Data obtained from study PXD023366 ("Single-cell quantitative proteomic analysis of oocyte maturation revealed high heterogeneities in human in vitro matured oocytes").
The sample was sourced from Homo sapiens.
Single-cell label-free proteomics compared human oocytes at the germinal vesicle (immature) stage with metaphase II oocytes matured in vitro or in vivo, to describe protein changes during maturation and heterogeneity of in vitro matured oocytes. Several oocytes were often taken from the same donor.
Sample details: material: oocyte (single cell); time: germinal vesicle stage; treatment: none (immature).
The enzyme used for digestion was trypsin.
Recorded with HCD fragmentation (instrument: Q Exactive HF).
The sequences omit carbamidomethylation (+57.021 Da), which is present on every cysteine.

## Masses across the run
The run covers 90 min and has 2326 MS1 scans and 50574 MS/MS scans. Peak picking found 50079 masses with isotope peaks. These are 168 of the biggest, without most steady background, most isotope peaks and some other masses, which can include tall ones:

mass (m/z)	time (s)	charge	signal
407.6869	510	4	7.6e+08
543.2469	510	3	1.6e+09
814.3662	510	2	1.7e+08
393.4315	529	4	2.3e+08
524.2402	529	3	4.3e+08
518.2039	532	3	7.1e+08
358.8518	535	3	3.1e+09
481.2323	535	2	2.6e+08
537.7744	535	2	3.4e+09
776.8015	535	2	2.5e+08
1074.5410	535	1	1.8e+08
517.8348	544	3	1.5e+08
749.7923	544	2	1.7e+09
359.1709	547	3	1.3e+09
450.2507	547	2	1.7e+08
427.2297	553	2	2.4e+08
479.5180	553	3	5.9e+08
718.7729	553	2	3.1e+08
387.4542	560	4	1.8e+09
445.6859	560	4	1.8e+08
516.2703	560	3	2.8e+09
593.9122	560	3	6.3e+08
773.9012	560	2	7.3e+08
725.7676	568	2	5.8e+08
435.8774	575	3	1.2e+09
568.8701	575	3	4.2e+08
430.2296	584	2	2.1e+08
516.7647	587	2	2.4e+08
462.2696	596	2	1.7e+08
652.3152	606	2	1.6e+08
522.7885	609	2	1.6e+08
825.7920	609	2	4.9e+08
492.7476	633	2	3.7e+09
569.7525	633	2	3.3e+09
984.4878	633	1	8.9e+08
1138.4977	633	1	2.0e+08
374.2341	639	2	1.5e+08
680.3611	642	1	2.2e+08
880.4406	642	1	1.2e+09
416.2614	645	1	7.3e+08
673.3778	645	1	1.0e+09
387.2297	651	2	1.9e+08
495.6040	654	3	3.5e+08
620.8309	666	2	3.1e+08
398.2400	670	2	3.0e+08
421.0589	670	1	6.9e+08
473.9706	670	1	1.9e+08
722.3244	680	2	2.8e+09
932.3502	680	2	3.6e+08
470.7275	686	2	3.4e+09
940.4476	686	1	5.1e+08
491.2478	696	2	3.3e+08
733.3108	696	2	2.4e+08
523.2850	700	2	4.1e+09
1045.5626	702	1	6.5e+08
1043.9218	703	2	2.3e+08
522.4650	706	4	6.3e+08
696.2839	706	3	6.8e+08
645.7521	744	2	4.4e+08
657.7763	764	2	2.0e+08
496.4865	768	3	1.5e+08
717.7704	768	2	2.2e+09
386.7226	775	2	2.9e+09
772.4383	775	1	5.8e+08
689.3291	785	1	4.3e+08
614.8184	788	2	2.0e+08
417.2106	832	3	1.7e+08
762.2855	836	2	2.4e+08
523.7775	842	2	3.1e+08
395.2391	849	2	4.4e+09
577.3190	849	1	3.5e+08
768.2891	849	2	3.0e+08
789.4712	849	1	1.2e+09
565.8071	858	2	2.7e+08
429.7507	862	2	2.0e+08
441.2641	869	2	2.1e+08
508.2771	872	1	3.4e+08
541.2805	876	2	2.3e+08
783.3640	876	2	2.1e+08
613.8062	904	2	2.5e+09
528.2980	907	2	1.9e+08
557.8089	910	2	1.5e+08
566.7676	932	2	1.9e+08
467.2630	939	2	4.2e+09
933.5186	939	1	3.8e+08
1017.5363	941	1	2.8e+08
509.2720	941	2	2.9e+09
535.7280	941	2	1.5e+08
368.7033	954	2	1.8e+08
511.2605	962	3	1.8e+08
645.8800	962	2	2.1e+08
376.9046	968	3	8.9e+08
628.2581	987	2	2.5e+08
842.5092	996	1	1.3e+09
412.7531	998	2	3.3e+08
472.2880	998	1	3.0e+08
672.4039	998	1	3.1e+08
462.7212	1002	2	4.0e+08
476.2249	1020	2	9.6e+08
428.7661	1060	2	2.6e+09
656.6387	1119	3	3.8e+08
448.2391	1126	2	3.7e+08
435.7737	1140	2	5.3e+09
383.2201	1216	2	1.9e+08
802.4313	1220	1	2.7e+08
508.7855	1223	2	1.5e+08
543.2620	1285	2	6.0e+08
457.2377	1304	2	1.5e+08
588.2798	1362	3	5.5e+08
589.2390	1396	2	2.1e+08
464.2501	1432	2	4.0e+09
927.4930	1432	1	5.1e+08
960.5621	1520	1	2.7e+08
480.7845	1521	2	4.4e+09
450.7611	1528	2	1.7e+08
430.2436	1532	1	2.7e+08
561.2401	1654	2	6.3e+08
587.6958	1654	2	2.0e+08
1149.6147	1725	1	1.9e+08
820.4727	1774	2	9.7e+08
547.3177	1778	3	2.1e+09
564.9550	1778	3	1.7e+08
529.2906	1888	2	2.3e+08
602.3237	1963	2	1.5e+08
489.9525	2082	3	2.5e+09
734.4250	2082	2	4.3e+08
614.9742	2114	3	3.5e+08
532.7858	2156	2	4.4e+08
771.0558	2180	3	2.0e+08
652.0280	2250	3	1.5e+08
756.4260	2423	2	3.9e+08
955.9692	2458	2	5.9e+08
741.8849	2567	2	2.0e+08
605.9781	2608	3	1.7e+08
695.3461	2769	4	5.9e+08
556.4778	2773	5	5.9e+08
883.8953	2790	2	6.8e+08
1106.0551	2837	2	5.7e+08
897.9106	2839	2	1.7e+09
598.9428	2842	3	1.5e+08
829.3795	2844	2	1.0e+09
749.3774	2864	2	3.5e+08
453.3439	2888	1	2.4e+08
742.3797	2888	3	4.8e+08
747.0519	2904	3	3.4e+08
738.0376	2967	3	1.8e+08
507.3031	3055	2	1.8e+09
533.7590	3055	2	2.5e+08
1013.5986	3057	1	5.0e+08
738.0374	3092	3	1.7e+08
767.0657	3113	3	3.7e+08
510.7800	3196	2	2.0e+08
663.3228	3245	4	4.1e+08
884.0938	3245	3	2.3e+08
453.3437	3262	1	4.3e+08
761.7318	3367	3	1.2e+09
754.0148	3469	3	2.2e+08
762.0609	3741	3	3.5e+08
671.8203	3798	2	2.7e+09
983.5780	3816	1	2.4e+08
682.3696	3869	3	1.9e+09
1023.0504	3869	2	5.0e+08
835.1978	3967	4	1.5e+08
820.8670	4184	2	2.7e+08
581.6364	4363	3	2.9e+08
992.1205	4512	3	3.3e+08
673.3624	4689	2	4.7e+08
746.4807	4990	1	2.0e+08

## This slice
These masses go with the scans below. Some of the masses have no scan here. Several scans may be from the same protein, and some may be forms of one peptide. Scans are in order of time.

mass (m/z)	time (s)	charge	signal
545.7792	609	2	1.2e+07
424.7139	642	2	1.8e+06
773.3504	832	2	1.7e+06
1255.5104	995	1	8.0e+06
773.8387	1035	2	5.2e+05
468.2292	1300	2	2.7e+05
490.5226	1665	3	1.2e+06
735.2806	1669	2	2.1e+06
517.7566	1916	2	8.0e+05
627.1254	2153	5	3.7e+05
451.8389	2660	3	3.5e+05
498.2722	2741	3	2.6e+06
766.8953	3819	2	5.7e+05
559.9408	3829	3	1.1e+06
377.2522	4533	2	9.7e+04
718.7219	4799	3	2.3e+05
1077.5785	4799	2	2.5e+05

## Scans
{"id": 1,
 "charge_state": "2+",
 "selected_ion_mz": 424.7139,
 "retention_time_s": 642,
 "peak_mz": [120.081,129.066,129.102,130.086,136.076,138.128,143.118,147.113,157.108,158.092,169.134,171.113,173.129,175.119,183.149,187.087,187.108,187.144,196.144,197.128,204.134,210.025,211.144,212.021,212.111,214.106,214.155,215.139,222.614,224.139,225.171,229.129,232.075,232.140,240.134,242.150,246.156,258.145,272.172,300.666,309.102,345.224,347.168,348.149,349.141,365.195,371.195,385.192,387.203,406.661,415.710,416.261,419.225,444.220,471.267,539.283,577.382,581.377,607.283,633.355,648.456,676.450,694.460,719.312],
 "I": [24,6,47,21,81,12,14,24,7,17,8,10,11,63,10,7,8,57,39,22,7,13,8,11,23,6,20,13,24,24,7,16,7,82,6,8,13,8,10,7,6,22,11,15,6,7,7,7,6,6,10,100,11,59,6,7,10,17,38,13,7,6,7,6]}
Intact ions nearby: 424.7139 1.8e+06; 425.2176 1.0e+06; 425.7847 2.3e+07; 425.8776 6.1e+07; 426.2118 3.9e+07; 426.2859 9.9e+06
What each peak is:
* 175.119 = y1 +R
* 232.140 = y2 +G
* 347.168 = y3 +D
* 444.220 = y4 +P
* 222.614 = y4²⁺
* 607.283 = y5 +Y
* 242.150 = b2 +QL
* 157.108 = y1-H2O
* 158.092 = y1-NH3
* 224.139 = b2-H2O
* 387.203 = b3-H2O
* 214.155 = a2
* 415.710 = p-H2O²⁺
* 136.076 = immonium Y
First choice: QLYPDGR
Estimated confidence: highly likely
Competing matches: none

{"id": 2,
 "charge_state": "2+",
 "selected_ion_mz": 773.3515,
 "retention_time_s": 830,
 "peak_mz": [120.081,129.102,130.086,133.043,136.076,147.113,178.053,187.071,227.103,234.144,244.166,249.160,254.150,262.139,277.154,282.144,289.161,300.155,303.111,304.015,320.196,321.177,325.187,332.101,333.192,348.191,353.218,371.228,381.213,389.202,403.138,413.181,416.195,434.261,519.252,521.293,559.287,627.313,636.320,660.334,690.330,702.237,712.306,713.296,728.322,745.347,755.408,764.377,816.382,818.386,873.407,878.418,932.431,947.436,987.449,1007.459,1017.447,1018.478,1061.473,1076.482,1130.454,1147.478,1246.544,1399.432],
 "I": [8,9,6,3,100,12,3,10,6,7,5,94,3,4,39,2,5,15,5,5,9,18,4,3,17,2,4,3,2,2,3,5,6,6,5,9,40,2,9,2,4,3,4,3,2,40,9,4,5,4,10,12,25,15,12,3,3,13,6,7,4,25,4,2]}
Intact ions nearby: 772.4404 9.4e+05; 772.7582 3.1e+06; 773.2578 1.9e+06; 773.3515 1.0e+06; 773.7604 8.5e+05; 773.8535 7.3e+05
What each peak is:
* 289.161 = y2 +NR
* 519.252 = y4 +TE
* 745.347 = y6 +PE
* 816.382 = y7 +A
* 873.407 = y8 +G
* 987.449 = y9 +N
* 1147.478 = y10 +C
* 1246.544 = y11 +V
* 187.071 = b2 +EG
* 300.155 = b3 +L
* 728.322 = y6-NH3
* 1130.454 = y10-NH3
* 282.144 = b3-H2O
* 381.213 = b4-H2O
* 712.306 = b7-H2O
* 713.296 = b7-NH3
* 332.101 = internal-CNG
* 403.138 = internal-CNGA
* 133.043 = immonium C(cam)
First choice: EGLVCNGAPETENR
Estimated confidence: almost certain
Competing matches: none

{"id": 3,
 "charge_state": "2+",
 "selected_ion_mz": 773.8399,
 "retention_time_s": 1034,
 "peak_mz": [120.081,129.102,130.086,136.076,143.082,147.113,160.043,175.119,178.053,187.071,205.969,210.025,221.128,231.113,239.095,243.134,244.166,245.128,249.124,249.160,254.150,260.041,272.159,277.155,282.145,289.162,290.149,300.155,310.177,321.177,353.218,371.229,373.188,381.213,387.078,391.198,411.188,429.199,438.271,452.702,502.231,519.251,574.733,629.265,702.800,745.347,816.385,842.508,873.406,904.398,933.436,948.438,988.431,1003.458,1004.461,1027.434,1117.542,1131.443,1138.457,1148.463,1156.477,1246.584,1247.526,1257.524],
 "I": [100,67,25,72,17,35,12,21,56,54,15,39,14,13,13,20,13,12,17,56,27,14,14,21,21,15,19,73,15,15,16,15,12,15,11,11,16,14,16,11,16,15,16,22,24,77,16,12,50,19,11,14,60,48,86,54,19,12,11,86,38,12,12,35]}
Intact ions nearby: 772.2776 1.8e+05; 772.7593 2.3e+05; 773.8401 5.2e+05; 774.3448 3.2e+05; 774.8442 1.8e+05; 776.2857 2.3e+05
Relative to scan 2, this peptide measures about 0.98 Da heavier. The peaks in common include scan 2's b2, b3, y2, y4, y6, y7 and y8. Moved by the same mass: that scan's y9 to 988.431, y10 to 1148.463, y11 to 1247.526.
What each peak is:
* 175.119 = y1 +R
* 289.162 = y2 +N
* 519.251 = y4 +TE
* 745.347 = y6 +PE
* 816.385 = y7 +A
* 873.406 = y8 +G
* 988.431 = y9 +N(+0.98)
* 1148.463 = y10 +C
* 574.733 = y10²⁺
* 1247.526 = y11 +V
* 187.071 = b2 +EG
* 300.155 = b3 +L
* 1131.443 = y10-NH3
* 282.145 = b3-H2O
* 381.213 = b4-H2O
* 272.159 = a3
* 373.188 = internal-LVC
First choice: EGLVCN(+0.98)GAPETENR
Estimated confidence: almost certain
Competing matches: none

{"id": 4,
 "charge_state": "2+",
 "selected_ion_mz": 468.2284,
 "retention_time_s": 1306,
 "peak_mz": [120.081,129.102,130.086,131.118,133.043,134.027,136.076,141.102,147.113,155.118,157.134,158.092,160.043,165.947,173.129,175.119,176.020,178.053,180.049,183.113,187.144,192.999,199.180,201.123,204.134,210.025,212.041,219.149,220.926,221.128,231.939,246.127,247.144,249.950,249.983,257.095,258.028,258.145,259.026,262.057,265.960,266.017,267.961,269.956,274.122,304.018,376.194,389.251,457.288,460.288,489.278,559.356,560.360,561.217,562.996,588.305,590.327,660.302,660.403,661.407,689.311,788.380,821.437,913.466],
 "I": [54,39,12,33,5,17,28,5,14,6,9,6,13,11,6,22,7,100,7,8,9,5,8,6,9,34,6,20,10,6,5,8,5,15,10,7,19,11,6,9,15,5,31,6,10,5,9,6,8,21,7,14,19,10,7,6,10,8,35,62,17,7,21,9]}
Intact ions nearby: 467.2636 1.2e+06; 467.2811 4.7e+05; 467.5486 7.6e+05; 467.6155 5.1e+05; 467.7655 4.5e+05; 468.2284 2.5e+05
What each peak is:
* 147.113 = y1 +K
* 689.311 = y5
* 788.380 = y6 +V
* 247.144 = b2 +FV
* 660.302 = b5 +YLD(+21.98)
* 129.102 = y1-H2O
* 130.086 = y1-NH3
* 258.145 = y2-H2O
* 219.149 = a2
* 120.081 = immonium F
* 136.076 = immonium Y
First choice: FVYLDEK and a sodium ion in place of a proton (+21.982 Da), position not fixed by the fragments
Estimated confidence: more likely than not
Competing matches: none

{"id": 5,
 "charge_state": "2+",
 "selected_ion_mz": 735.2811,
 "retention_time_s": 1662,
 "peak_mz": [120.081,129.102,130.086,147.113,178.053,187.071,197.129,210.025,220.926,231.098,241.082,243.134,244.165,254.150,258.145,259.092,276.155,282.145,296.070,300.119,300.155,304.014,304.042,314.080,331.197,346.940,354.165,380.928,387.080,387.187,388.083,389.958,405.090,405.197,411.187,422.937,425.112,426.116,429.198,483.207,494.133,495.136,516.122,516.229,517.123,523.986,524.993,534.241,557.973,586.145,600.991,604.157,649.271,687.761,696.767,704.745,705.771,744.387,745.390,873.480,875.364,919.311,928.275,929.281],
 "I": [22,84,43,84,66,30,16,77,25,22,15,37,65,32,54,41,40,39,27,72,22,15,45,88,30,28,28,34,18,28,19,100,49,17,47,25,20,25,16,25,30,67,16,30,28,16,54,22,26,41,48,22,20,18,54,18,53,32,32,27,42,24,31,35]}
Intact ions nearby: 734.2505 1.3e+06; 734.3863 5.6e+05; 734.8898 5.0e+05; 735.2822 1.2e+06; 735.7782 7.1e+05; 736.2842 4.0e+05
What each peak is:
* 147.113 = y1 +K
* 276.155 = y2 +E
* 405.197 = y3 +E
* 534.241 = y4 +E
* 649.271 = y5 +D
* 875.364 = y7 +PE
* 187.071 = b2 +EG
* 300.155 = b3 +L
* 129.102 = y1-H2O
* 130.086 = y1-NH3
* 258.145 = y2-H2O
* 387.187 = y3-H2O
* 516.229 = y4-H2O
* 282.145 = b3-H2O
First choice: EGLELPEDEEEK plus an iron(III) ion in place of three protons (+52.911 Da), site not determined
Estimated confidence: highly likely
Competing matches: none

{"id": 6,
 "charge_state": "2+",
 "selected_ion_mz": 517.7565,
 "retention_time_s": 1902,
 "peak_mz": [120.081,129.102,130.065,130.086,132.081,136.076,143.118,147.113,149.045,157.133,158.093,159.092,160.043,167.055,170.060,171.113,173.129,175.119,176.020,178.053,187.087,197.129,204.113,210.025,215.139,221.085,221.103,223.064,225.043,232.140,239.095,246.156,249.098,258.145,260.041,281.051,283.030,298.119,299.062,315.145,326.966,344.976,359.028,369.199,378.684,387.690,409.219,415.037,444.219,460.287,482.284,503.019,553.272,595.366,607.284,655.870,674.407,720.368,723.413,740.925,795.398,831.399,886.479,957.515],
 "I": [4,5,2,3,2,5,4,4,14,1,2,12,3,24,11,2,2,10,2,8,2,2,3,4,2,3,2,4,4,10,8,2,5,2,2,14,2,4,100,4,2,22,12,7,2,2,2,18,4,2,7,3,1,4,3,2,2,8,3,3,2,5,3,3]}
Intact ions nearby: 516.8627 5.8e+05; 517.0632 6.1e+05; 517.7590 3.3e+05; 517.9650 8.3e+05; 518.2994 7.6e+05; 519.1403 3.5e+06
Against scan 1, the neutral mass is about 186.09 Da heavier. The peaks in common include scan 1's y1, y2, y4 and y5.
What each peak is:
* 175.119 = y1 +R
* 232.140 = y2 +G
* 444.219 = y4 +PD
* 607.284 = y5 +Y
* 720.368 = y6 +L
* 315.145 = b2 +WQ
* 158.093 = y1-NH3
* 831.399 = y7-NH3
* 298.119 = b2-NH3
* 136.076 = immonium Y
* 159.092 = immonium W
First choice: WQLYPDGR
Estimated confidence: highly likely
Competing matches: none

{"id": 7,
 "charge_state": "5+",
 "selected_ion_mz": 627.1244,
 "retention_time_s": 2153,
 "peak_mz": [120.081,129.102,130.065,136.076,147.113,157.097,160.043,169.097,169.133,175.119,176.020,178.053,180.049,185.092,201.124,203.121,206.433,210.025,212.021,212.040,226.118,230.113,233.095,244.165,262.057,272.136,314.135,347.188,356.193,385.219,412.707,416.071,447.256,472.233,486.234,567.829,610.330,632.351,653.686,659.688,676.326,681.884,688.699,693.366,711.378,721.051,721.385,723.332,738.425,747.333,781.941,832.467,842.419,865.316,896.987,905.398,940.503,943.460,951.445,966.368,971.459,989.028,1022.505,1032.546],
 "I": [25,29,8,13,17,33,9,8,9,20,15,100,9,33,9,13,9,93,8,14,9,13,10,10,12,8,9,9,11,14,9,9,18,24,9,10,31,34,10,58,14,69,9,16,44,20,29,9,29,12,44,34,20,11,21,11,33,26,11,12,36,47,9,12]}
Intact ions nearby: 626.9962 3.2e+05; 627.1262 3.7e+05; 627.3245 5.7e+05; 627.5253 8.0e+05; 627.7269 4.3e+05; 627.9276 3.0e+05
What each peak is:
* 175.119 = y1 +R
* 567.829 = y10²⁺
* 632.351 = y11²⁺ +E
* 681.884 = y12²⁺ +V
* 738.425 = y13²⁺ +L
* 781.941 = y14²⁺ +S
* 832.467 = y15²⁺ +T
* 896.987 = y16²⁺ +E
* 940.503 = y17²⁺ +S
* 989.028 = y18²⁺ +P
* 659.688 = y18³⁺
* 1032.546 = y19²⁺ +S
* 688.699 = y19³⁺
* 721.051 = y20³⁺ +P
* 272.136 = b2 +DR
* 385.219 = b3 +L
* 610.330 = b5 +PQ
* 711.378 = b6 +T
* 356.193 = b6²⁺
* 842.419 = b7 +M
* 971.459 = b8 +E
* 486.234 = b8²⁺
* 693.366 = b6-H2O
* 347.188 = b6-H2O²⁺
* 412.707 = b7-H2O²⁺
* 129.102 = internal-VG-CO
* 157.097 = internal-VG
* 185.092 = internal-PS
* 201.124 = internal-SL
* 226.118 = internal-PQ
* 230.113 = internal-QT
* 233.095 = internal-TM
* 314.135 = internal-EPS
* 721.385 = y20³⁺ 13C
First choice: DRLPQTMEPSPSETSLVERPQVGSVVHR
Estimated confidence: almost certain
Competing matches: none

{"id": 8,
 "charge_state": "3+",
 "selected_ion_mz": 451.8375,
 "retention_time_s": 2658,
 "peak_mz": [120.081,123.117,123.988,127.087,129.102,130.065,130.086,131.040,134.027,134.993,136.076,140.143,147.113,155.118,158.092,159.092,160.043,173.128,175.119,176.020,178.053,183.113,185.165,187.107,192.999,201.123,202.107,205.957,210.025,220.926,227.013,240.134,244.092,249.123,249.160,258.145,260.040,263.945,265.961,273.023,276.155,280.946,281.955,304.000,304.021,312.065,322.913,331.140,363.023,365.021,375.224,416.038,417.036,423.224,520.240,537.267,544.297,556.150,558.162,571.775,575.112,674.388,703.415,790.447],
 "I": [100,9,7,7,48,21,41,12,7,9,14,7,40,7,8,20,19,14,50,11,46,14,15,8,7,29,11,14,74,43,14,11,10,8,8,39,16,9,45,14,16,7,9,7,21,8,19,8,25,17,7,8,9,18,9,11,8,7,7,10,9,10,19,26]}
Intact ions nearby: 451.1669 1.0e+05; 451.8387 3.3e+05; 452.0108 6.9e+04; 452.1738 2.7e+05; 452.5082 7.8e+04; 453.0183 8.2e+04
What each peak is:
* 147.113 = y1 +K
* 276.155 = y2 +E
* 423.224 = y3 +F
* 537.267 = y4 +N
* 575.112 = b4
* 129.102 = y1-H2O
* 130.086 = y1-NH3
* 258.145 = y2-H2O
* 520.240 = y4-NH3
* 120.081 = immonium F
First choice: MNEFLENFEK with an iron(III) ion in place of three protons (+52.911 Da) (unlocalised)
Estimated confidence: highly likely
Competing matches: none

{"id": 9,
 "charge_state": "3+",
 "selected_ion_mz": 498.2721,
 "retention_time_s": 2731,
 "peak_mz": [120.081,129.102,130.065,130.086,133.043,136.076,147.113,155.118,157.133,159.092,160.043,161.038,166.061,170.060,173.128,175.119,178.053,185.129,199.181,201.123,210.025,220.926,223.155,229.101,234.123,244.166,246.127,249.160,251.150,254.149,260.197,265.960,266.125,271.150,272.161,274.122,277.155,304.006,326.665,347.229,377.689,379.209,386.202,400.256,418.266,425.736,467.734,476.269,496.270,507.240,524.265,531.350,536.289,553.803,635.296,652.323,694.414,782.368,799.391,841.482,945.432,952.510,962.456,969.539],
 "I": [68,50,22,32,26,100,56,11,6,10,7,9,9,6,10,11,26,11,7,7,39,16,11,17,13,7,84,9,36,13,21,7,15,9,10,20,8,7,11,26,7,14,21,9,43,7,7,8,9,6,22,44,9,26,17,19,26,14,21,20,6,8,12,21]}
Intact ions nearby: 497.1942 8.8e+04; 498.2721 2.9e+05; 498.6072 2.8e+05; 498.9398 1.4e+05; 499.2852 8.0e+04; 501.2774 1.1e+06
What each peak is:
* 147.113 = y1 +K
* 260.197 = y2 +L
* 347.229 = y3 +S
* 418.266 = y4 +A
* 531.350 = y5 +L
* 694.414 = y6 +Y
* 841.482 = y7 +F
* 969.539 = y8 +Q
* 553.803 = y9²⁺ +H
* 274.122 = b2 +CL
* 524.265 = b4 +LH
* 652.323 = b5 +Q
* 326.665 = b5²⁺
* 799.391 = b6 +F
* 962.456 = b7 +Y
* 129.102 = y1-H2O
* 130.086 = y1-NH3
* 400.256 = y4-H2O
* 201.123 = y4-NH3²⁺
* 952.510 = y8-NH3
* 476.269 = y8-H2O²⁺
* 635.296 = b5-NH3
* 782.368 = b6-NH3
* 945.432 = b7-NH3
* 133.043 = a1
* 246.127 = a2
* 496.270 = a4
* 157.133 = internal-LA-CO
* 185.129 = internal-LA
* 223.155 = internal-LH-CO
* 249.160 = internal-YL-CO
* 251.150 = internal-LH
* 254.149 = internal-LAS-H2O
* 266.125 = internal-HQ
* 272.161 = internal-LAS
* 277.155 = internal-YL
* 379.209 = internal-LHQ
* 120.081 = immonium F
* 136.076 = immonium Y
First choice: CLLHQFYLASLK
Estimated confidence: almost certain
Competing matches: none

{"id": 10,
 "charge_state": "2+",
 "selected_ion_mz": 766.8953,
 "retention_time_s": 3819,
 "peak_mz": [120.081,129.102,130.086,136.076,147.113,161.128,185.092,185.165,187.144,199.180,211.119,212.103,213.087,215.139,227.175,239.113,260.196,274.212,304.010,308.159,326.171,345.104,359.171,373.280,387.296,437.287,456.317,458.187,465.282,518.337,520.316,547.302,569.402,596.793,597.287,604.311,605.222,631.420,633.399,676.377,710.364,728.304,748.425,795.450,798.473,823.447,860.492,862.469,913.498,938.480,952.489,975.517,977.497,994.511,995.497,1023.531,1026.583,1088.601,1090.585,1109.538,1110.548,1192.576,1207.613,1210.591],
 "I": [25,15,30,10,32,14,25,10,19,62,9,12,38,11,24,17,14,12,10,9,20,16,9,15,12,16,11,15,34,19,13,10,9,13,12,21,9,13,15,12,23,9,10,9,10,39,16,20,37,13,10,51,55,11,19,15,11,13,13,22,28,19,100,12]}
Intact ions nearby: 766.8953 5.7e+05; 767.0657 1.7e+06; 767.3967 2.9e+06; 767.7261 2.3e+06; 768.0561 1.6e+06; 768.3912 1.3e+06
What each peak is:
* 547.302 = y4
* 710.364 = y5 +Y
* 823.447 = y6 +L
* 952.489 = y7 +E
* 1023.531 = y8 +A
* 1207.613 = y10 +PS
* 604.311 = y10²⁺
* 213.087 = b2 +DP
* 326.171 = b3 +L
* 308.159 = b3-H2O
* 185.092 = a2
* 136.076 = immonium Y
First choice: DPLPSAELYVLCR
Estimated confidence: almost certain
Competing matches: none
Likely also present: IITHPNFNGNTLDNDIM(+15.99)LIK, 3+, precursor 767.07. Ions: y1 147.113, b2 227.175, y2 260.196, y3 373.280, b4 465.282, y4 520.316, y5 633.399, b6 676.377, y6 748.425, y7 862.469, y8 977.497, b9 994.511, y9 1090.585

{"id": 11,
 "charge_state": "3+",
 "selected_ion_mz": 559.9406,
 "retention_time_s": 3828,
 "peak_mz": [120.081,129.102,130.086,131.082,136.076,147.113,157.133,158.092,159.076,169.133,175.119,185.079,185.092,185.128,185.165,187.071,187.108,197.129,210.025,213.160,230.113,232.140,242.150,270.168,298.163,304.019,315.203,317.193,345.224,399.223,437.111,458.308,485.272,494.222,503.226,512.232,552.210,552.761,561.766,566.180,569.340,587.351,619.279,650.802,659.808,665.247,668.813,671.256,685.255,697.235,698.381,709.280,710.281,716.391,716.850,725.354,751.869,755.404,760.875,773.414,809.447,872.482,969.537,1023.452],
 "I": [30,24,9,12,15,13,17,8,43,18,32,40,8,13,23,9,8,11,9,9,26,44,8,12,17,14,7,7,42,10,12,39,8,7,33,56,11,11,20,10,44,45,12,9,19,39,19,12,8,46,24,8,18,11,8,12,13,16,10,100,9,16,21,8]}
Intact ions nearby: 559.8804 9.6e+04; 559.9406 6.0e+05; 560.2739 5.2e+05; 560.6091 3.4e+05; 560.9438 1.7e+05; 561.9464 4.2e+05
What each peak is:
* 175.119 = y1 +R
* 232.140 = y2 +G
* 345.224 = y3 +L
* 458.308 = y4 +L
* 587.351 = y5 +E
* 716.391 = y6 +E
* 773.414 = y7 +G
* 872.482 = y8 +V
* 969.537 = y9 +P
* 485.272 = y9²⁺
* 159.076 = b2 +TG
* 230.113 = b3 +A
* 158.092 = y1-NH3
* 569.340 = y5-H2O
* 698.381 = y6-H2O
* 755.404 = y7-H2O
* 131.082 = a2
* 157.133 = internal-AI-CO
* 169.133 = internal-VP-CO
* 185.128 = internal-AI
* 185.165 = internal-IV-CO
* 187.071 = internal-GE
* 197.129 = internal-VP
* 213.160 = internal-IV
* 242.150 = internal-GAI
* 512.232 = internal-PVGEE
First choice: TGAIVDVPVGEELLGR plus an iron(III) ion in place of three protons (+52.911 Da), site not determined
Estimated confidence: highly likely
Competing matches: none

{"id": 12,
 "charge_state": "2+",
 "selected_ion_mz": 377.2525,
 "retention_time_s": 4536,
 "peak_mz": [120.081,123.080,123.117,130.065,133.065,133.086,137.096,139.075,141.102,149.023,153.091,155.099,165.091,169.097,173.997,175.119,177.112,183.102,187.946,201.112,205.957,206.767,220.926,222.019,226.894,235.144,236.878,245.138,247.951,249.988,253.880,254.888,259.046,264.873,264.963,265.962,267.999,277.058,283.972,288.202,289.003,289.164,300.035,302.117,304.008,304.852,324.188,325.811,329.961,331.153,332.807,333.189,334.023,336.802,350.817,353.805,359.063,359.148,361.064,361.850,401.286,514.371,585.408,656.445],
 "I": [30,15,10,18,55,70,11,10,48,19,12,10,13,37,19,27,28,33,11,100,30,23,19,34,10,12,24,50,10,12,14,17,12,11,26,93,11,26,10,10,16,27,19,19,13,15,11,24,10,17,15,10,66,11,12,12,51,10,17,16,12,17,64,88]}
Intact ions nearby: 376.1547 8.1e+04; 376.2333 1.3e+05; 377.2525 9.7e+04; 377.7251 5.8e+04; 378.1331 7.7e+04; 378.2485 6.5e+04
What each peak is:
* 175.119 = y1 +R
* 288.202 = y2 +L
* 401.286 = y3 +I
* 514.371 = y4 +L
* 585.408 = y5 +A
* 656.445 = y6 +A
* 169.097 = b2 +PA
* 141.102 = a2
First choice: PAALILR
Estimated confidence: about even
Competing matches: PAALLLR (about even)

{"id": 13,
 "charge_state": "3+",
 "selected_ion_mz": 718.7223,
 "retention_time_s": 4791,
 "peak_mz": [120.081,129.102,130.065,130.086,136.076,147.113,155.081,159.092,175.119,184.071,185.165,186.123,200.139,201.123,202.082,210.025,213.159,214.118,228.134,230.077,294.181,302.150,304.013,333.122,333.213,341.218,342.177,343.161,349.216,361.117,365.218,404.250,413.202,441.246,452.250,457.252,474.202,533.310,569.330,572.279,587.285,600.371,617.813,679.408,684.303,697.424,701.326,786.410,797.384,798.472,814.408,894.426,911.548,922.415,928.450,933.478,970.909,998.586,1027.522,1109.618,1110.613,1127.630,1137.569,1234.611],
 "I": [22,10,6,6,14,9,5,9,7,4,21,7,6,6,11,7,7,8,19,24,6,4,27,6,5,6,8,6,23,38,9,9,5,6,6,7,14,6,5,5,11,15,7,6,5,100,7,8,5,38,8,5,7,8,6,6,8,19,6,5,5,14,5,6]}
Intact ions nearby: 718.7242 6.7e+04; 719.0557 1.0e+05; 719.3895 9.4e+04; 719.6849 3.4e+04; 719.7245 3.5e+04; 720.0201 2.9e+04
What each peak is:
* 147.113 = y1 +K
* 333.213 = y3 +SV
* 404.250 = y4 +A
* 600.371 = y6 +PV
* 697.424 = y7 +P
* 349.216 = y7²⁺
* 798.472 = y8 +T
* 911.548 = y9 +L
* 998.586 = y10 +S
* 1127.630 = y11 +E
* 230.077 = b2 +ND
* 361.117 = b3 +M
* 474.202 = b4 +L
* 587.285 = b5 +L
* 701.326 = b6 +N
* 814.408 = b7 +I
* 928.450 = b8 +N
* 1027.522 = b9 +V
* 129.102 = y1-H2O
* 130.086 = y1-NH3
* 679.408 = y7-H2O
* 1109.618 = y11-H2O
* 1110.613 = y11-NH3
* 684.303 = b6-NH3
* 797.384 = b7-NH3
* 202.082 = a2
* 333.122 = a3
* 186.123 = internal-NV-CO
* 200.139 = internal-LN-CO
* 201.123 = internal-SL
* 214.118 = internal-NV
* 228.134 = internal-LN
* 294.181 = internal-PPV
* 341.218 = internal-LLN
* 342.177 = internal-NIN
* 343.161 = internal-NVE
* 365.218 = internal-PPVA
* 441.246 = internal-NINV
* 452.250 = internal-PPVAS
First choice: NDMLLNINVESLTPPVASVK
Estimated confidence: almost certain
Competing matches: none

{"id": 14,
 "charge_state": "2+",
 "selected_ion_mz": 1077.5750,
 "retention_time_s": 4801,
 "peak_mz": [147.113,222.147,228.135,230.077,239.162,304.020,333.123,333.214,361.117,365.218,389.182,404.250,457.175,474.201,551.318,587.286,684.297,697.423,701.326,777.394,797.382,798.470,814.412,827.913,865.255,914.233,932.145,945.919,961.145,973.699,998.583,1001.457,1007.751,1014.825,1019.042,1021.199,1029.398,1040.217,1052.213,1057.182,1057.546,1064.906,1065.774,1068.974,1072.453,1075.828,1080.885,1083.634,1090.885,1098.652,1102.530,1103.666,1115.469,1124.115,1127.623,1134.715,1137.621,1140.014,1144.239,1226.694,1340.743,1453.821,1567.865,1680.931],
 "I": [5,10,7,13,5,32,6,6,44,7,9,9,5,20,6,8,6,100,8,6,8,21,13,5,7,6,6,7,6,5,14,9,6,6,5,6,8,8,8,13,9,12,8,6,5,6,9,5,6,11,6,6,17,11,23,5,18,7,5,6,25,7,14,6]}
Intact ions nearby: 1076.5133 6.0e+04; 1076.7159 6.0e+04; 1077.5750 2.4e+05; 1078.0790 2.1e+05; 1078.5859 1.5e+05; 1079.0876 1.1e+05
Same neutral mass as scan 13, in a different charge state and at about the same time. The peaks in common include scan 13's b7, y1, y3, y4, y7, y8, y10 and y11.
What each peak is:
* 147.113 = y1 +K
* 333.214 = y3 +SV
* 404.250 = y4 +A
* 697.423 = y7 +PPV
* 798.470 = y8 +T
* 998.583 = y10 +SL
* 1127.623 = y11 +E
* 1226.694 = y12 +V
* 1340.743 = y13 +N
* 1453.821 = y14 +I
* 1567.865 = y15 +N
* 230.077 = b2 +ND
* 361.117 = b3 +M
* 474.201 = b4 +L
* 587.286 = b5 +L
* 701.326 = b6 +N
* 814.412 = b7 +I
* 457.175 = b4-NH3
* 684.297 = b6-NH3
* 797.382 = b7-NH3
* 333.123 = a3
* 228.135 = internal-LN
* 365.218 = internal-PPVA
* 551.318 = internal-PPVASV
First choice: NDMLLNINVESLTPPVASVK
Estimated confidence: almost certain
Competing matches: none

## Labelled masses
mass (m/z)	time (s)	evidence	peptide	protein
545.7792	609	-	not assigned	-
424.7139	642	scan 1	QLYPDGR	TCL1A
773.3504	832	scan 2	EGLVCNGAPETENR	MTMR3
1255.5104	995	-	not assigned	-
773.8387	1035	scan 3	EGLVCN(+0.98)GAPETENR	MTMR3
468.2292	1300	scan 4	FVYLDEK with a sodium ion in place of a proton (+21.982 Da); the site is not settled (uncertain)	TCL1A, if the peptide is right
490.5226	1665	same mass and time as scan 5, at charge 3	EGLELPEDEEEK plus an iron(III) ion in place of three protons (+52.911 Da), site not determined	HSP90AA1 (or a close relative)
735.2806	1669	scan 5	EGLELPEDEEEK with an iron(III) ion in place of three protons (+52.911 Da); the site is not settled	HSP90AA1 (or a close relative)
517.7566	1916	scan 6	WQLYPDGR	TCL1A
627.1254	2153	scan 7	DRLPQTMEPSPSETSLVERPQVGSVVHR	MTMR3
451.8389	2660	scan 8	MNEFLENFEK with an iron(III) ion in place of three protons (+52.911 Da); the site is not settled	NIPSNAP3A
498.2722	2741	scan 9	CLLHQFYLASLK	ZP2
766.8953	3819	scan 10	DPLPSAELYVLCR	ASMTL
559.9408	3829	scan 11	TGAIVDVPVGEELLGR plus an iron(III) ion in place of three protons (+52.911 Da), site not determined	ATP5F1A
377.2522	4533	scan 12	PAALILR (I or L uncertain)	COMMD10 (or a close relative)
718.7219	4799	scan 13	NDMLLNINVESLTPPVASVK	ZP2
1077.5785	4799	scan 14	NDMLLNINVESLTPPVASVK	ZP2

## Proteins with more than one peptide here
- Scans 1 and 6: 2 peptides of T-cell leukemia/lymphoma protein 1A (TCL1A, P56279). These scans cover residues 76-83 of its 114 residues. Scan 4 may belong here too.
- Scans 2, 3 and 7: 2 peptides of Phosphatidylinositol-3,5-bisphosphate 3-phosphatase MTMR3 (MTMR3, Q13615). These scans cover residues 874-901 and 924-937 of its 1198 residues.
- Scans 9, 13 and 14: 2 peptides of Zona pellucida sperm-binding protein 2 (ZP2, Q05996). These scans cover residues 329-340 and 470-489 of its 745 residues.